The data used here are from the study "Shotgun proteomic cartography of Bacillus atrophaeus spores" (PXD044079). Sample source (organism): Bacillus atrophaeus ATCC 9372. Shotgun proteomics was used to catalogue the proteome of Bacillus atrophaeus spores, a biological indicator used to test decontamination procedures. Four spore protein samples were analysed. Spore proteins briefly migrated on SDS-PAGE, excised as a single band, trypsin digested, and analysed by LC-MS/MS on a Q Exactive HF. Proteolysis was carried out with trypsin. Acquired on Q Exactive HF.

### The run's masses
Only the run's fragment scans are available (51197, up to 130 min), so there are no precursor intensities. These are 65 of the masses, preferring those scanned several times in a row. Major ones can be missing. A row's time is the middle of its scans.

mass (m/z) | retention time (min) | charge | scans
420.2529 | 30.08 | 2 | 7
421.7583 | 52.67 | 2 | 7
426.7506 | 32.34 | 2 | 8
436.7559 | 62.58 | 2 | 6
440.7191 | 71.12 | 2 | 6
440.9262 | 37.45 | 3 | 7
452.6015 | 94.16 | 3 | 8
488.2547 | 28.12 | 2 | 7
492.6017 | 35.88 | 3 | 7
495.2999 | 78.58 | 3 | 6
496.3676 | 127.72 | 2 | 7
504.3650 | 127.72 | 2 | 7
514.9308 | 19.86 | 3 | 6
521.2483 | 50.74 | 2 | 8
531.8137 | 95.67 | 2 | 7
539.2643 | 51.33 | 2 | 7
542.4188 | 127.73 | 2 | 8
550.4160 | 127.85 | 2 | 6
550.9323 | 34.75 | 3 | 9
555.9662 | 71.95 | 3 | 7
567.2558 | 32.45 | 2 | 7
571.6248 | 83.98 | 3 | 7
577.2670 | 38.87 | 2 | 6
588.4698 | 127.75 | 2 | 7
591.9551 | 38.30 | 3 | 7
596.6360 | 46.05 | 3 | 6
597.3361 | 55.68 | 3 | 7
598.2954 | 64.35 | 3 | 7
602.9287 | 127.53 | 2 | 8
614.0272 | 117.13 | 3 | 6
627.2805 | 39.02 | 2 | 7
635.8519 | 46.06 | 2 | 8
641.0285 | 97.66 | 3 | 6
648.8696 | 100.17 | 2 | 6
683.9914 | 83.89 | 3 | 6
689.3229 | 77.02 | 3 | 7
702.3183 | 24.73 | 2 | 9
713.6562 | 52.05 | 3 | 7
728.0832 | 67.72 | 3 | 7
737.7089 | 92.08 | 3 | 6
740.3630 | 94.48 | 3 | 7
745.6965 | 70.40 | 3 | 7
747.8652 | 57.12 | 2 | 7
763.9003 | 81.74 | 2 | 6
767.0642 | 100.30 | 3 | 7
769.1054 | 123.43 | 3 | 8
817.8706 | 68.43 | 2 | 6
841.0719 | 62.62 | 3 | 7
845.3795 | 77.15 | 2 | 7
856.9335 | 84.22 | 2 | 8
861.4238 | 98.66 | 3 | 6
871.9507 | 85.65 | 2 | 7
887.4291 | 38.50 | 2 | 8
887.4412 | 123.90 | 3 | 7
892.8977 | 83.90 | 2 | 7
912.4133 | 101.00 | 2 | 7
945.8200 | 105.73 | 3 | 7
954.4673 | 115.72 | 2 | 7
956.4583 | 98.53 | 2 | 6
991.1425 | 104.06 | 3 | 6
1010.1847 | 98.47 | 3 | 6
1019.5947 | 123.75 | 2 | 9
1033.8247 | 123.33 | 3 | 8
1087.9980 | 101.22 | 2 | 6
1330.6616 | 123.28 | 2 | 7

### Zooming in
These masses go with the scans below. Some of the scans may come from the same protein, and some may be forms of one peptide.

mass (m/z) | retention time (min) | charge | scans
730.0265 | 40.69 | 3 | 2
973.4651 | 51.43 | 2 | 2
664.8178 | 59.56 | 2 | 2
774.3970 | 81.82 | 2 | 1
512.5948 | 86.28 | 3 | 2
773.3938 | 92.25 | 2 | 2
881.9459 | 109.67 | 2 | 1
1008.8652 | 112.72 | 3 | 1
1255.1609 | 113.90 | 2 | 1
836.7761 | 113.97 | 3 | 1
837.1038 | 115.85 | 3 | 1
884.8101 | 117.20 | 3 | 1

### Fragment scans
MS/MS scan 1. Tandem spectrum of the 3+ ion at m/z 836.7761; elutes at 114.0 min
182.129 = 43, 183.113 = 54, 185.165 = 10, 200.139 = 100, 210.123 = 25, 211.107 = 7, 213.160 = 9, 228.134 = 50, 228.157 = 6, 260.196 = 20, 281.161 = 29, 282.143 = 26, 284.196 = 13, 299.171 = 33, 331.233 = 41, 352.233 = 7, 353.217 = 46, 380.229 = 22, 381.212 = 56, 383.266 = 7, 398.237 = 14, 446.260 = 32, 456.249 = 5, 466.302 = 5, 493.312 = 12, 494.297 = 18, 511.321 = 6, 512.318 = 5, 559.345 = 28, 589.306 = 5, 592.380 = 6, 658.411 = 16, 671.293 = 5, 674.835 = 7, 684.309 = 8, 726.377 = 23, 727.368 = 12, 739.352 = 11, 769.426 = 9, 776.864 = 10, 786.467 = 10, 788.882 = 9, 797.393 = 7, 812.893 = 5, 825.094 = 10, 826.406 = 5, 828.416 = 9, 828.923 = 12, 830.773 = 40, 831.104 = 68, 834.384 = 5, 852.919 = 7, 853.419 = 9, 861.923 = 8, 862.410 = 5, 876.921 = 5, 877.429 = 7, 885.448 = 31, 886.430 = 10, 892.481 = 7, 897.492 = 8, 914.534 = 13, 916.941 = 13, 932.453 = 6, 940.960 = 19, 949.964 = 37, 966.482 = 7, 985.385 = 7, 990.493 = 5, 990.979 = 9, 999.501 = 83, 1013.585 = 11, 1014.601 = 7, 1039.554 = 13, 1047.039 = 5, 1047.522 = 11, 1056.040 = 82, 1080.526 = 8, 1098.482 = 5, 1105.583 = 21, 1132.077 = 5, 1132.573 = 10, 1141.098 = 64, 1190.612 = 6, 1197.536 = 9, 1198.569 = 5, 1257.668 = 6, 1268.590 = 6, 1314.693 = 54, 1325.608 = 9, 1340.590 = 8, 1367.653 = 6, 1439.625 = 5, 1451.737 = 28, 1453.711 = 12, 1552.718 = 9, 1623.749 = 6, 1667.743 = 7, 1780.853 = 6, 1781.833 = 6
ID: QVAVLVENGFHGDEVQQVLDALK 0.99
Ion assignments: 185.17 (int VL-CO), 200.14 (a2), 210.12 (b2-H2O), 211.11 (b2-NH3), 213.16 (int VL), 228.13 (b2), 260.20 (y2), 281.16 (b3-H2O), 282.14 (b3-NH3), 284.20 (int AVL), 299.17 (b3), 331.23 (y3), 380.23 (b4-H2O), 381.21 (b4-NH3), 383.27 (int VAVL), 398.24 (b4), 446.26 (y4), 493.31 (b5-H2O), 494.30 (b5-NH3), 511.32 (b5), 559.35 (y5), 589.31 (b11-NH3²⁺), 592.38 (b6-H2O), 658.41 (y6), 674.84 (b13-H2O²⁺), 726.38 (y13²⁺), 739.35 (b14-H2O²⁺), 786.47 (y7), 788.88 (b15-H2O²⁺), 828.42 (y15²⁺), 828.92 (y15²⁺ isotope), 830.77 (p-H2O³⁺), 831.10 (p-NH3³⁺), 852.92 (b16-H2O²⁺), 853.42 (b16-NH3²⁺), 861.92 (b16²⁺), 876.92 (y16-NH3²⁺), 877.43 (y16-NH3²⁺ isotope), 885.45 (y16²⁺), 892.48 (b9-H2O), 897.49 (y8-NH3), 914.53 (y8), 916.94 (b17-H2O²⁺), 940.96 (y17-H2O²⁺), 949.96 (y17²⁺), 966.48 (b18-H2O²⁺), 990.49 (y18-H2O²⁺), 990.98 (y18-NH3²⁺), 999.50 (y18²⁺), 1013.59 (y9), 1039.55 (b10-H2O), 1047.04 (y19-H2O²⁺), 1047.52 (y19-NH3²⁺), 1056.04 (y19²⁺), 1080.53 (b20-H2O²⁺), 1105.58 (y20²⁺), 1132.08 (y21-H2O²⁺), 1132.57 (y21-NH3²⁺), 1141.10 (y21²⁺), 1190.61 (y22²⁺), 1257.67 (y11), 1314.69 (y12), 1451.74 (y13)

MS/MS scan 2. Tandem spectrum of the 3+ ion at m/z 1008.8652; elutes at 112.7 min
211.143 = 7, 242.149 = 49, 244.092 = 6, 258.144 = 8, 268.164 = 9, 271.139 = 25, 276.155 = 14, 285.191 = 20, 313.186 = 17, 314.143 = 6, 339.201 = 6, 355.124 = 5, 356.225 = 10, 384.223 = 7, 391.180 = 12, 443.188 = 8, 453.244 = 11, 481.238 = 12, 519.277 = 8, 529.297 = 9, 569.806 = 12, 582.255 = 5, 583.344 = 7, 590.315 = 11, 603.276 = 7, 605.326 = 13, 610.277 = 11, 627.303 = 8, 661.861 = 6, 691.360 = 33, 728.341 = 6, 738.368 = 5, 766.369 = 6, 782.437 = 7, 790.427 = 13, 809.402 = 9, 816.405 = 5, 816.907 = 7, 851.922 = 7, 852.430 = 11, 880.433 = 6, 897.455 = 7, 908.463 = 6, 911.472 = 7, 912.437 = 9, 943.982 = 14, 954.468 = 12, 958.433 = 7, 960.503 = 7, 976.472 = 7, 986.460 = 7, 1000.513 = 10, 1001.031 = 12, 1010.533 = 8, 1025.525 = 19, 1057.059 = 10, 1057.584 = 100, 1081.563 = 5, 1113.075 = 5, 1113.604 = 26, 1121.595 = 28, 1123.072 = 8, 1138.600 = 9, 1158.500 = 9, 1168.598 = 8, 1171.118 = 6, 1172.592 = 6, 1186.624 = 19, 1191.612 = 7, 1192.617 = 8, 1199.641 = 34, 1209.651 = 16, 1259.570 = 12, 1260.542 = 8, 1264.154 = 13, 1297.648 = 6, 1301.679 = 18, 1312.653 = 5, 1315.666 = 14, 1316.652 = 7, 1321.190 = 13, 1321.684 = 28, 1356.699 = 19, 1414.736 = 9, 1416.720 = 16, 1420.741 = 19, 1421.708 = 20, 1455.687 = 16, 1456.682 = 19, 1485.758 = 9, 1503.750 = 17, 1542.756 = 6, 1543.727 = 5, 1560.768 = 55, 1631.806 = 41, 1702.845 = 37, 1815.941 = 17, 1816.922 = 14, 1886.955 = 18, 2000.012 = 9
ID: AIGAANEGVELLALAAGSTEEPGLVTAKDEK 0.99
Ion assignments: 242.15 (b3), 244.09 (int NE), 258.14 (y2-H2O), 268.16 (int PGL), 276.16 (y2), 285.19 (a4), 313.19 (b4), 314.14 (int GAAN), 356.23 (a5), 384.22 (b5), 391.18 (y3), 481.24 (b6-NH3), 519.28 (y4), 529.30 (y10²⁺), 590.32 (y5), 610.28 (b7-NH3), 627.30 (b7), 691.36 (y6), 766.37 (b9-NH3), 790.43 (y7), 816.41 (y16²⁺), 816.91 (y16²⁺ isotope), 851.92 (y17²⁺), 852.43 (y17²⁺ isotope), 908.46 (y18²⁺), 912.44 (b10), 943.98 (y19²⁺), 1000.51 (y20²⁺), 1025.53 (b11), 1057.06 (y21²⁺), 1057.58 (y10), 1113.08 (y22-NH3²⁺), 1121.60 (y22²⁺), 1138.60 (b12), 1168.60 (y11-H2O), 1171.12 (y23²⁺), 1186.62 (y11), 1192.62 (b13-NH3), 1199.64 (y24²⁺), 1209.65 (b13), 1264.15 (y25²⁺), 1297.65 (y12-H2O), 1312.65 (y26-NH3²⁺), 1315.67 (y12), 1321.19 (y26²⁺), 1321.68 (y26²⁺ isotope), 1356.70 (y27²⁺), 1416.72 (y13), 1420.74 (y29²⁺), 1485.76 (y14-H2O), 1503.75 (y14), 1542.76 (y15-H2O), 1543.73 (y15-NH3), 1560.77 (y15), 1631.81 (y16), 1702.85 (y17), 1815.94 (y18), 1886.96 (y19)

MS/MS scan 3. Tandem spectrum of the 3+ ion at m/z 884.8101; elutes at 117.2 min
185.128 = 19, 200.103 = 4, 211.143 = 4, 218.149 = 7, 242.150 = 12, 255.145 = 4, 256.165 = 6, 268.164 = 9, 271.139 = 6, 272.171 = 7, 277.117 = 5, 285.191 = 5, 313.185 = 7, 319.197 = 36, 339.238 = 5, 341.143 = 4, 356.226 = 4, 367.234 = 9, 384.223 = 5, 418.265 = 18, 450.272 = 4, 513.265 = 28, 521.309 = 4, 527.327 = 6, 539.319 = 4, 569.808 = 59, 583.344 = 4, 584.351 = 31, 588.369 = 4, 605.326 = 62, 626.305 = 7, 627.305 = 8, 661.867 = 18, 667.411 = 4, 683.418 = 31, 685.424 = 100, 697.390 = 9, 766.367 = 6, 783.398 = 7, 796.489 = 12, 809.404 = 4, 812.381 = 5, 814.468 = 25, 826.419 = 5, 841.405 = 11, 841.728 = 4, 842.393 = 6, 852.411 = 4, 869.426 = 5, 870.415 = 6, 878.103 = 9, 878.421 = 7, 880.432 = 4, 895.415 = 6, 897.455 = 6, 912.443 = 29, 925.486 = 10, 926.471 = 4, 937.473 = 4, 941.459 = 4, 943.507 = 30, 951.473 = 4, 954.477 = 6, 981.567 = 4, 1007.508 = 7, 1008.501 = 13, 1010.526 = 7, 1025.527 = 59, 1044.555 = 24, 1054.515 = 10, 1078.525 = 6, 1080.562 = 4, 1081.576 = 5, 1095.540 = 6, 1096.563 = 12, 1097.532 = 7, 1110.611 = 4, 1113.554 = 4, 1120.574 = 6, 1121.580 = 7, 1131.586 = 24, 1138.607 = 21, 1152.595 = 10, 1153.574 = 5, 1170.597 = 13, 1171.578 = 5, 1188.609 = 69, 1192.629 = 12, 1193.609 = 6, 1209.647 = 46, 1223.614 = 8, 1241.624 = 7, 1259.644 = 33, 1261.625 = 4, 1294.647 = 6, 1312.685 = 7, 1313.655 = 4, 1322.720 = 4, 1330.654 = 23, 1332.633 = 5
Against scan 2, this peptide measures about 372.17 Da lighter. Recurring here: that scan's b3, b4, b5, b7, b10, b11, b12 and b13. Moved by the same mass: that scan's y5 to 218.15 (y2 here), y6 to 319.20 (y3 here), y7 to 418.27 (y4 here), y10 to 685.42 (y7 here), y11 to 814.47 (y8 here).
ID: AIGAANEGVELLALAAGSTEEPGLVTAK 0.99
Ion assignments: 185.13 (b2), 200.10 (int GAA), 218.15 (y2), 242.15 (b3), 256.17 (int ALA), 268.16 (int PGL), 285.19 (a4), 313.19 (b4), 319.20 (y3), 356.23 (a5), 367.23 (int PGLV), 384.22 (b5), 418.27 (y4), 539.32 (int PGLVTA), 588.37 (y6), 627.31 (b7), 667.41 (y7-H2O), 685.42 (y7), 766.37 (b9-NH3), 783.40 (b9), 814.47 (y8), 895.42 (b10-NH3), 912.44 (b10), 943.51 (y9), 1007.51 (b11-H2O), 1008.50 (b11-NH3), 1025.53 (b11), 1044.56 (y10), 1110.61 (a12), 1121.58 (b12-NH3), 1131.59 (y11), 1138.61 (b12), 1171.58 (y12-NH3), 1188.61 (y12), 1192.63 (b13-NH3), 1209.65 (b13), 1241.62 (y13-H2O), 1259.64 (y13), 1313.66 (y14-NH3), 1322.72 (b14)

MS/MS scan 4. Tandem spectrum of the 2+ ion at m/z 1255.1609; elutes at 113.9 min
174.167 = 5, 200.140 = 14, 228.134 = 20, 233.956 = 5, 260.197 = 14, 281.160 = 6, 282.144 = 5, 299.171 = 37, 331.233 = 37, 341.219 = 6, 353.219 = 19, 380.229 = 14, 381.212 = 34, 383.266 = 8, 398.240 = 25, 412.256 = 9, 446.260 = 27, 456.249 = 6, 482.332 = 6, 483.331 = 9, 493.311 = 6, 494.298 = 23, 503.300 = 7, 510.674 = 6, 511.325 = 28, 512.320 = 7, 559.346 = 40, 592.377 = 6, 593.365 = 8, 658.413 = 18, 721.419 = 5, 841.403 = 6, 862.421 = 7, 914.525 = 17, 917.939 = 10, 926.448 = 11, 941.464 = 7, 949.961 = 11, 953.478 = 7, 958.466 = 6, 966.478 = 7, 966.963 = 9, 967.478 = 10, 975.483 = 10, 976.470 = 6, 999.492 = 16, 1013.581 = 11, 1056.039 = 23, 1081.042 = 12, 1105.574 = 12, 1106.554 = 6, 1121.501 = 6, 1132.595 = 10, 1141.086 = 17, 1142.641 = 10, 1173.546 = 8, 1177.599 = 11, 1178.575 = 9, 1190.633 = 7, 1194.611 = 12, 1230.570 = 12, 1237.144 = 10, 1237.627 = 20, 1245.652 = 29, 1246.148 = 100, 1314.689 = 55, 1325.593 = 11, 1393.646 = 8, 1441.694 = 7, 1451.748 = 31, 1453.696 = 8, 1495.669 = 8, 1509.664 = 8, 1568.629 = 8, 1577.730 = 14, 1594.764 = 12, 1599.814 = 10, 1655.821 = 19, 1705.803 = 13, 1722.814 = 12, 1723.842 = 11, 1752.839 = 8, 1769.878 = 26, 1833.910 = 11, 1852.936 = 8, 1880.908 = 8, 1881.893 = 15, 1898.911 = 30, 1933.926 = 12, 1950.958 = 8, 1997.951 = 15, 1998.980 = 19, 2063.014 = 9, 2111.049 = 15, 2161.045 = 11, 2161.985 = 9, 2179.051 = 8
ID: QVAVLVENGFHGDEVQQVLDALK isolated at M+1 0.99
Ion assignments: 200.14 (a2), 228.13 (b2), 260.20 (y2), 281.16 (b3-H2O), 282.14 (b3-NH3), 299.17 (b3), 331.23 (y3), 341.22 (int QVL), 380.23 (b4-H2O), 381.21 (b4-NH3), 383.27 (int VAVL), 398.24 (b4), 446.26 (y4), 483.33 (a5), 493.31 (b5-H2O), 494.30 (b5-NH3), 511.33 (b5), 559.35 (y5), 592.38 (b6-H2O), 593.37 (b6-NH3), 658.41 (y6), 721.42 (b7-H2O), 914.53 (y8), 941.46 (y17-NH3²⁺), 949.96 (y17²⁺), 966.48 (b18-H2O²⁺), 966.96 (b18-NH3²⁺), 975.48 (b18²⁺), 999.49 (y18²⁺), 1013.58 (y9), 1056.04 (y19²⁺), 1081.04 (b20-NH3²⁺), 1105.57 (y20²⁺), 1132.60 (y21-NH3²⁺), 1141.09 (y21²⁺), 1142.64 (y10), 1177.60 (b11-NH3), 1190.63 (y22²⁺), 1194.61 (b11), 1245.65 (p-H2O²⁺), 1246.15 (p-NH3²⁺), 1314.69 (y12), 1451.75 (y13), 1577.73 (b15-NH3), 1594.76 (b15), 1655.82 (y15), 1705.80 (b16-NH3), 1722.81 (b16), 1752.84 (y16-NH3), 1769.88 (y16), 1880.91 (y17-H2O), 1881.89 (y17-NH3), 1898.91 (y17), 2111.05 (y19), 2161.05 (b20-NH3)

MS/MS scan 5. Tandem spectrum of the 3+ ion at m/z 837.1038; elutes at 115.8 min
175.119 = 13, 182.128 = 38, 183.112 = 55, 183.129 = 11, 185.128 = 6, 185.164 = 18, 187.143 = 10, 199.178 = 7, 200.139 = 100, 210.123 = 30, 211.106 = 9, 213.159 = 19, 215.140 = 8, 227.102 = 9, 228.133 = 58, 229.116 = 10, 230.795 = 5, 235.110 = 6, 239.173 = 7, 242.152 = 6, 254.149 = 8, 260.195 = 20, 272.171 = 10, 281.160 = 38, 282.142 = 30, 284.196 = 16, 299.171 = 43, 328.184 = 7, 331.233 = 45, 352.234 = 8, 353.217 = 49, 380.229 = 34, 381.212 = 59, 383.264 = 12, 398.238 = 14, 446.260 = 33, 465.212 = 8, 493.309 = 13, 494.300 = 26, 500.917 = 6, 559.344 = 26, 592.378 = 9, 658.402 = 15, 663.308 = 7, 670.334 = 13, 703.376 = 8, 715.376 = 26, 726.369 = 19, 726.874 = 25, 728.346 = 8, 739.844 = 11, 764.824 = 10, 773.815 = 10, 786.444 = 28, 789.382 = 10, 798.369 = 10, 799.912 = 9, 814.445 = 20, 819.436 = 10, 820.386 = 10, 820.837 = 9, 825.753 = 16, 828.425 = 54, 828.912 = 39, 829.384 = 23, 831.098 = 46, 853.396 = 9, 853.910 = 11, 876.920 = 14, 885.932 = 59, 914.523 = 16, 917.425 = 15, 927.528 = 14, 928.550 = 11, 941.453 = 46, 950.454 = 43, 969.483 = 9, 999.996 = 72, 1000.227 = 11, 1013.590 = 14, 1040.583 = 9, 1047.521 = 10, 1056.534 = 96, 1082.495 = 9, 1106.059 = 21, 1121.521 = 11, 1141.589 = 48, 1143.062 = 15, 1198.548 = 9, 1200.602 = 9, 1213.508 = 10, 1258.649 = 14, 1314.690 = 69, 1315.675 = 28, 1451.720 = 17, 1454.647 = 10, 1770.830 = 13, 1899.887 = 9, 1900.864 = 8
Compared with scan 1, this peptide measures about 0.98 Da heavier. Shared peaks include that scan's y5, y6, y8, y9, y12, y13, y13²⁺ and y15²⁺. Moved by the same mass, divided by the ion's charge: scan 1's y16²⁺ to 885.93, y17²⁺ to 950.45, y18²⁺ to 1000.00, y19²⁺ to 1056.53, y20²⁺ to 1106.06.
ID: QVAVLVEN(deam)GFHGDEVQQVLDALK 0.95
Ion assignments: 185.13 (int AL), 185.16 (int VL-CO), 200.14 (a2), 210.12 (b2-H2O), 211.11 (b2-NH3), 213.16 (int VL), 228.13 (b2), 229.12 (int VE), 260.20 (y2), 281.16 (b3-H2O), 282.14 (b3-NH3), 284.20 (int AVL), 299.17 (b3), 328.18 (int VLD), 331.23 (y3), 380.23 (b4-H2O), 381.21 (b4-NH3), 383.26 (int VAVL), 398.24 (b4), 446.26 (y4), 493.31 (b5-H2O), 494.30 (b5-NH3), 559.34 (y5), 592.38 (b6-H2O), 658.40 (y6), 726.37 (y13²⁺), 726.87 (y13²⁺ isotope), 739.84 (b14-H2O²⁺), 789.38 (b15-H2O²⁺), 799.91 (y14²⁺), 828.43 (y15²⁺), 831.10 (p-H2O³⁺), 853.40 (b16-H2O²⁺), 853.91 (b16-NH3²⁺), 876.92 (y16-H2O²⁺), 885.93 (y16²⁺), 914.52 (y8), 917.43 (b17-H2O²⁺), 941.45 (y17-H2O²⁺), 950.45 (y17²⁺), 1000.00 (y18²⁺), 1013.59 (y9), 1047.52 (y19-H2O²⁺), 1056.53 (y19²⁺), 1106.06 (y20²⁺), 1141.59 (y21²⁺), 1314.69 (y12), 1451.72 (y13), 1899.89 (y17)

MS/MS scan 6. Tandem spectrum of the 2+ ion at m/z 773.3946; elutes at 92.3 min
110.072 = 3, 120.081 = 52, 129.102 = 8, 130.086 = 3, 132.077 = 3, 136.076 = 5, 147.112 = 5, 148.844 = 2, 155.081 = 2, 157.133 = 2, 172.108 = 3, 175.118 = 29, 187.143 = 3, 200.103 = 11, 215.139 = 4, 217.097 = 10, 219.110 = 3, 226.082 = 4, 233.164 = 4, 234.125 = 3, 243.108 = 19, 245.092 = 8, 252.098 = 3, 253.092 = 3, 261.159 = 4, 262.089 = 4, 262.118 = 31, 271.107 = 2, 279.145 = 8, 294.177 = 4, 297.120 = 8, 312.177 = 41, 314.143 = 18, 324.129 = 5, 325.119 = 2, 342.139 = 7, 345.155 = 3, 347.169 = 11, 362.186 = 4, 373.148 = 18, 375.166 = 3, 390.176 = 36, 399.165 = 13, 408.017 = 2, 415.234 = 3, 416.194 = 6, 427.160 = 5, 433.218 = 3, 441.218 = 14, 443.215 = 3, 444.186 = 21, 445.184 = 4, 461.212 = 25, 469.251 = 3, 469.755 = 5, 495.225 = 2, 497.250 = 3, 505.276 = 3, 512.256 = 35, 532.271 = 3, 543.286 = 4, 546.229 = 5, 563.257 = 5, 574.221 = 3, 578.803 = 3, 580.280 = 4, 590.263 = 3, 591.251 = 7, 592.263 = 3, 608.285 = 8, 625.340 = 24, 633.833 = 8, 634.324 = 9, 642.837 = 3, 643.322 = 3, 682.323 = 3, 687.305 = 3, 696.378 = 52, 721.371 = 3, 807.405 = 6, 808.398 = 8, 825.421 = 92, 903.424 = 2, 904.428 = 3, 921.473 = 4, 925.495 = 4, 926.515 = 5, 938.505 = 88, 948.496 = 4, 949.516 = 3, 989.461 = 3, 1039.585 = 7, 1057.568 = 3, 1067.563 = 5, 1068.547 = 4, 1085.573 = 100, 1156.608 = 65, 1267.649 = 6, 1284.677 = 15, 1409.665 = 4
ID: FNQAFIEAIAEHR 0.99
Ion assignments: 110.07 (Imm-H), 120.08 (Imm-F), 172.11 (int QA-CO), 175.12 (y1), 200.10 (int QA), 233.16 (int FI-CO), 234.13 (a2), 243.11 (int NQ), 245.09 (b2-NH3), 261.16 (int FI), 262.12 (b2), 312.18 (y2), 314.14 (int NQA), 347.17 (int QAF), 373.15 (b3-NH3), 390.18 (b3), 433.22 (a4), 441.22 (y3), 444.19 (b4-NH3), 461.21 (b4), 469.76 (y8²⁺), 495.23 (y4-NH3), 512.26 (y4), 543.29 (y9²⁺), 578.80 (y10²⁺), 591.25 (b5-NH3), 608.29 (b5), 625.34 (y5), 633.83 (y11-H2O²⁺), 634.32 (y11-NH3²⁺), 642.84 (y11²⁺), 696.38 (y6), 721.37 (b6), 807.41 (y7-H2O), 808.40 (y7-NH3), 825.42 (y7), 921.47 (y8-NH3), 938.51 (y8), 1067.56 (y9-H2O), 1068.55 (y9-NH3), 1085.57 (y9), 1156.61 (y10), 1267.65 (y11-NH3), 1284.68 (y11)

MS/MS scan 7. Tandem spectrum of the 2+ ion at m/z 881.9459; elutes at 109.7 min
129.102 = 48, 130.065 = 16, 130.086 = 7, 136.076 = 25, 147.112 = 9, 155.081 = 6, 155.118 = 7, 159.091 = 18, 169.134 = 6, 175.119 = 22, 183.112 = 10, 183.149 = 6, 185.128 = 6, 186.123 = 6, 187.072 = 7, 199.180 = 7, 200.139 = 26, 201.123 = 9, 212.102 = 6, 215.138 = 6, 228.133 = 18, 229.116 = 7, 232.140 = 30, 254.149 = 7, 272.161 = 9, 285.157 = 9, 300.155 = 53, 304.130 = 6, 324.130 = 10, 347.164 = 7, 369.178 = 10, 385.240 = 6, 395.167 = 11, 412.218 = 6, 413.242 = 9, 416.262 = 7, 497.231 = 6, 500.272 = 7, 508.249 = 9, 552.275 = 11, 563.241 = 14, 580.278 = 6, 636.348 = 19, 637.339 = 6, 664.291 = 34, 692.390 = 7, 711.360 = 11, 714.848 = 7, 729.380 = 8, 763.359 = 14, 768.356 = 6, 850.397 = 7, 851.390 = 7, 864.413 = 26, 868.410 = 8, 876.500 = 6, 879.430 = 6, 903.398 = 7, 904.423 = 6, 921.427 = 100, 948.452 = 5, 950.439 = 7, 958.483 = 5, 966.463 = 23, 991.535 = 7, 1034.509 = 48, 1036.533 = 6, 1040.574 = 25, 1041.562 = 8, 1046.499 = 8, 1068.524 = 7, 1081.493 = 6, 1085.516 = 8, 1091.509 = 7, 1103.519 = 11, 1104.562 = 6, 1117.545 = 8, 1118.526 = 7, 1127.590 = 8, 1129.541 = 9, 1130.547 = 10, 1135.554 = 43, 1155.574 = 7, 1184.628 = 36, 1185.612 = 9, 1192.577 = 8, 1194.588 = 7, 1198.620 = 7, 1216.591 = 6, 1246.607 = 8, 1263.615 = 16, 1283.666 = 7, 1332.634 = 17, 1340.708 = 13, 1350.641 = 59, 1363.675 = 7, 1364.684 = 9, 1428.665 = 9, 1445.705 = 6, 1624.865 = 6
ID: ADIISQTLGTVTSEDGR 0.99
Ion assignments: 175.12 (y1), 183.11 (int IS-H2O), 187.07 (b2), 201.12 (int IS), 215.14 (int TL), 229.12 (int DI), 232.14 (y2), 272.16 (a3), 300.16 (b3), 347.16 (y3), 413.24 (b4), 500.27 (b5), 563.24 (y5), 664.29 (y6), 711.36 (b7-H2O), 729.38 (b7), 763.36 (y7), 864.41 (y8), 921.43 (y9), 1034.51 (y10), 1117.55 (y11-H2O), 1118.53 (y11-NH3), 1135.55 (y11), 1246.61 (y12-NH3), 1263.62 (y12), 1332.63 (y13-H2O), 1350.64 (y13), 1445.71 (y14-H2O)

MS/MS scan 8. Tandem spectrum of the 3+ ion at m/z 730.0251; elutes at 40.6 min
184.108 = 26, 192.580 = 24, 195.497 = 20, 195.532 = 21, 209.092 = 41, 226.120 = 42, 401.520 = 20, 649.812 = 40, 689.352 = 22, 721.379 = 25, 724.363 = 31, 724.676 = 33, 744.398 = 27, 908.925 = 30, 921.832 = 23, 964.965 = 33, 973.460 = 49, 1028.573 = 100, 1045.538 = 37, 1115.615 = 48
ID: NKESNESFHSPALSQANTVK 0.60
Ion assignments: 226.12 (b2-NH3), 724.36 (p-NH3³⁺), 964.97 (y18-NH3²⁺), 973.46 (y18²⁺), 1028.57 (y10), 1115.62 (y11)

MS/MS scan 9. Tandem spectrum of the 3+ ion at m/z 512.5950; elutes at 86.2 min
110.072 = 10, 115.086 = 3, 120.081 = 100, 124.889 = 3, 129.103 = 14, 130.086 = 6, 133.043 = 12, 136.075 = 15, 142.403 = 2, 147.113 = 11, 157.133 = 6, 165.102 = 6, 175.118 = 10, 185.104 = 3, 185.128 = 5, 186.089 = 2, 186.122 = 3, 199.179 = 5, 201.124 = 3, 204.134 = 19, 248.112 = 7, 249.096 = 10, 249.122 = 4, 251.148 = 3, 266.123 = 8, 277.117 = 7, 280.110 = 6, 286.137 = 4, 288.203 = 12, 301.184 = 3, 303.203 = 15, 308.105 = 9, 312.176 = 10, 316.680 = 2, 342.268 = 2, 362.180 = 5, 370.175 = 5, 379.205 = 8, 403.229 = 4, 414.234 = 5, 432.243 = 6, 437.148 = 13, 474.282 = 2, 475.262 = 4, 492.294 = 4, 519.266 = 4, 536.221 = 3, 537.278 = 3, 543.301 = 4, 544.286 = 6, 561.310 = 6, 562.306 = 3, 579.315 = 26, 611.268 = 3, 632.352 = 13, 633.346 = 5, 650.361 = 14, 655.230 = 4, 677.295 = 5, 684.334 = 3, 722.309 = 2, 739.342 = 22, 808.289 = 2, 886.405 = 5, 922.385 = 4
ID: QHIISAFC(cam)FEVGK 0.99
Ion assignments: 110.07 (Imm-H), 120.08 (Imm-F), 129.10 (y1-H2O), 130.09 (y1-NH3), 133.04 (Imm-C(cam)), 147.11 (y1), 186.12 (y2-H2O), 201.12 (int IS), 204.13 (y2), 248.11 (b2-H2O), 249.10 (b2-NH3), 249.12 (int FE-CO), 251.15 (int HI), 266.12 (b2), 277.12 (int FE), 280.11 (int FC(cam)-CO), 286.14 (int EVG), 303.20 (y3), 308.11 (int FC(cam)), 316.68 (b6-H2O²⁺), 362.18 (b3-NH3), 370.18 (y6²⁺), 379.21 (b3), 414.23 (y4-H2O), 432.24 (y4), 437.15 (int C(cam)FE), 474.28 (b4-H2O), 475.26 (b4-NH3), 492.29 (b4), 561.31 (b5-H2O), 562.31 (b5-NH3), 579.32 (b5), 632.35 (b6-H2O), 633.35 (b6-NH3), 650.36 (b6), 722.31 (y6-NH3), 739.34 (y6), 886.41 (y7)

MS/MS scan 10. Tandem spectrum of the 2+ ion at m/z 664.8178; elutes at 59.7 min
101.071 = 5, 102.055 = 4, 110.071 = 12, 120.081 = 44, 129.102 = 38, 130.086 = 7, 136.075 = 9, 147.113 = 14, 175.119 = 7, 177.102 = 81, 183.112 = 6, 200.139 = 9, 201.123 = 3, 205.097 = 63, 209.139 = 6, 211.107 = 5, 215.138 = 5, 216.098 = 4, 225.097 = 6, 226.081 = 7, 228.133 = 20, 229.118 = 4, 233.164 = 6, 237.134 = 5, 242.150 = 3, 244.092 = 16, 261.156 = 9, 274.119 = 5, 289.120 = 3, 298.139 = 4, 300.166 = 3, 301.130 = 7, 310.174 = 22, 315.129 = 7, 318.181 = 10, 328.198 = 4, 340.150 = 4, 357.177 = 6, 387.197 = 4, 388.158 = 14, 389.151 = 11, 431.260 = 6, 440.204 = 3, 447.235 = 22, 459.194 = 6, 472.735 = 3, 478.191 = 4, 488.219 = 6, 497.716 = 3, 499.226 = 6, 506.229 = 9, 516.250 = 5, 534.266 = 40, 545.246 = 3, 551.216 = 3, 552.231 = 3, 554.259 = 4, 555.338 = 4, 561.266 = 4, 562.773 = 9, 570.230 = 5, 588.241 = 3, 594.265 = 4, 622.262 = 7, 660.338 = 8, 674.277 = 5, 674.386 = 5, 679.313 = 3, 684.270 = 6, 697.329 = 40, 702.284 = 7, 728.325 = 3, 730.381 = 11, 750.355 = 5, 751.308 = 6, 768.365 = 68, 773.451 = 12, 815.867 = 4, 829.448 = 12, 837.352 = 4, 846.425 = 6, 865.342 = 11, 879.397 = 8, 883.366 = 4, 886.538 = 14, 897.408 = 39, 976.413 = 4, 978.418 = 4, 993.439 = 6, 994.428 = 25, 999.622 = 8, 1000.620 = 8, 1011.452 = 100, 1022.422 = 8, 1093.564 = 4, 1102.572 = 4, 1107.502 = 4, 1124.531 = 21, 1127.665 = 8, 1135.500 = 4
ID: GFINEAYSHYK 0.99
Ion assignments: 102.06 (Imm-E), 110.07 (Imm-H), 120.08 (Imm-F), 129.10 (y1-H2O), 130.09 (y1-NH3), 136.08 (Imm-Y), 147.11 (y1), 177.10 (a2), 200.14 (int IN-CO), 205.10 (b2), 216.10 (int NE-CO), 225.10 (int SH), 226.08 (int NE-H2O), 228.13 (int IN), 244.09 (int NE), 301.13 (int HY), 310.17 (y2), 315.13 (int NEA), 318.18 (b3), 357.18 (int INE), 388.16 (int YSH), 440.20 (y7-H2O²⁺), 447.24 (y3), 478.19 (int NEAY), 497.72 (y8-NH3²⁺), 506.23 (y8²⁺), 534.27 (y4), 554.26 (y9-NH3²⁺), 561.27 (b5), 562.77 (y9²⁺), 679.31 (y5-H2O), 697.33 (y5), 750.36 (y6-H2O), 768.37 (y6), 879.40 (y7-H2O), 897.41 (y7), 993.44 (y8-H2O), 994.43 (y8-NH3), 1011.45 (y8), 1107.50 (y9-NH3), 1124.53 (y9)

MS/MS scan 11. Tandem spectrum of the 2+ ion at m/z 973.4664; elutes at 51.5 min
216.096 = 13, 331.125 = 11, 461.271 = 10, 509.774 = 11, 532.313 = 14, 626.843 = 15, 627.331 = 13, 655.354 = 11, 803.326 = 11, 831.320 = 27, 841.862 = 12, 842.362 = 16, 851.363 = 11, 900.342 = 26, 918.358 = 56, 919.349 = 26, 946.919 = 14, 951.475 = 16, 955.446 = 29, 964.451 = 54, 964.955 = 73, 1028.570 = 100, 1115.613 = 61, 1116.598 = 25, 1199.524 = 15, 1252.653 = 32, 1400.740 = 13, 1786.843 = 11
ID: ESNESFHSPALSQANTVK 0.90
Ion assignments: 216.10 (int SQ), 331.13 (b3), 461.27 (y4), 532.31 (y5), 626.84 (y12²⁺), 803.33 (a7), 831.32 (b7), 841.86 (b16-H2O²⁺), 842.36 (b16-NH3²⁺), 900.34 (b8-H2O), 918.36 (b8), 964.45 (p-H2O²⁺), 964.96 (p-NH3²⁺), 1028.57 (y10), 1115.61 (y11), 1199.52 (b11), 1252.65 (y12)

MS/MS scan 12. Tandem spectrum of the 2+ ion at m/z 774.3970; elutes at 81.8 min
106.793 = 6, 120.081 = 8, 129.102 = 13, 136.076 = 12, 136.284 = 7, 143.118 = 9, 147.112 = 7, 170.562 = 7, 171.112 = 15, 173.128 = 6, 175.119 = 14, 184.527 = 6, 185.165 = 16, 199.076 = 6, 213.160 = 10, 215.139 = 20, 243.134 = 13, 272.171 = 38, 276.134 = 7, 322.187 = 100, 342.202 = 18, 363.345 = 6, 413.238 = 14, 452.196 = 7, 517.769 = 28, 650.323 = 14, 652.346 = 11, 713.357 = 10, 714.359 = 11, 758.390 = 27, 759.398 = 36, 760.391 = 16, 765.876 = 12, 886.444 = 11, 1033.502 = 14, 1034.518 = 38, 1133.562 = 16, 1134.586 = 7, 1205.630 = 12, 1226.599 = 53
ID: AVEVDLRDGVGDFR 0.90
Ion assignments: 120.08 (Imm-F), 143.12 (a2), 171.11 (b2), 175.12 (y1), 322.19 (y2), 517.77 (y9²⁺), 650.32 (y6), 765.88 (p-NH3²⁺), 1226.60 (b12)
Probably co-isolated: EIVAVFQPHTFTR (2+), giving 243.13 (b2), 342.20 (b3), 413.24 (b4), 758.39 (y6), 886.44 (y7)

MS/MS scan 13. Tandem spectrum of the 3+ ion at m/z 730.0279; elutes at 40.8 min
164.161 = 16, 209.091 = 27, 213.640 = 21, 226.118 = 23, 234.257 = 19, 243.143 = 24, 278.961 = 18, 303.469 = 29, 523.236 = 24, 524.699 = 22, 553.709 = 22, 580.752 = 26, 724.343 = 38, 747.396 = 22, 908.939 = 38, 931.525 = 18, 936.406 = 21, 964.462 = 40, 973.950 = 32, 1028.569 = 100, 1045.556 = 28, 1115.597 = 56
ID: NKESNESFHSPALSQANTVK 0.90
Ion assignments: 226.12 (b2-NH3), 243.14 (b2), 580.75 (b10²⁺), 724.34 (p-NH3³⁺), 747.40 (y7), 908.94 (y17²⁺), 931.53 (y9), 936.41 (b8), 964.46 (y18-H2O²⁺), 1028.57 (y10), 1115.60 (y11)

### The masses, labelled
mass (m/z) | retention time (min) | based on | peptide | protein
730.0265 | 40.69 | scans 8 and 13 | NKESNESFHSPALSQANTVK | Catalase (A0ABM5M350)
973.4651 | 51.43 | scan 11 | ESNESFHSPALSQANTVK | Catalase (A0ABM5M350)
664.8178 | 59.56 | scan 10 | GFINEAYSHYK | Catalase (A0ABM5M350)
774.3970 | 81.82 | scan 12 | AVEVDLRDGVGDFR | CsbB (A0ABN3Z5Z7)
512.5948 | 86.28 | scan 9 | QHIISAFC(cam)FEVGK | Catalase (A0ABM5M350)
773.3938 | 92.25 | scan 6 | FNQAFIEAIAEHR | Catalase (A0ABM5M350)
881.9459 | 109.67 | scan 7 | ADIISQTLGTVTSEDGR | Catalase (A0ABM5M350)
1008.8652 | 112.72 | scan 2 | AIGAANEGVELLALAAGSTEEPGLVTAKDEK | Catalase (A0ABM5M350)
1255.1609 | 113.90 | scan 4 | QVAVLVENGFHGDEVQQVLDALK isolated at M+1 | Catalase (A0ABM5M350)
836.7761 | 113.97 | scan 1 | QVAVLVENGFHGDEVQQVLDALK | Catalase (A0ABM5M350)
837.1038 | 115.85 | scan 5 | QVAVLVEN(deam)GFHGDEVQQVLDALK | Catalase (A0ABM5M350)
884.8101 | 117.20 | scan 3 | AIGAANEGVELLALAAGSTEEPGLVTAK | Catalase (A0ABM5M350)

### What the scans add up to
- Scans 1, 2, 3, 4, 5, 6, 7, 9, 10, 11 and 13: 9 peptides of Catalase (BATR1942_17545, A0ABM5M350). These scans cover residues 470-482, 519-538, 544-566, 572-588, 625-666 and 671-683 of its 689 residues. Scan 8 may belong here too.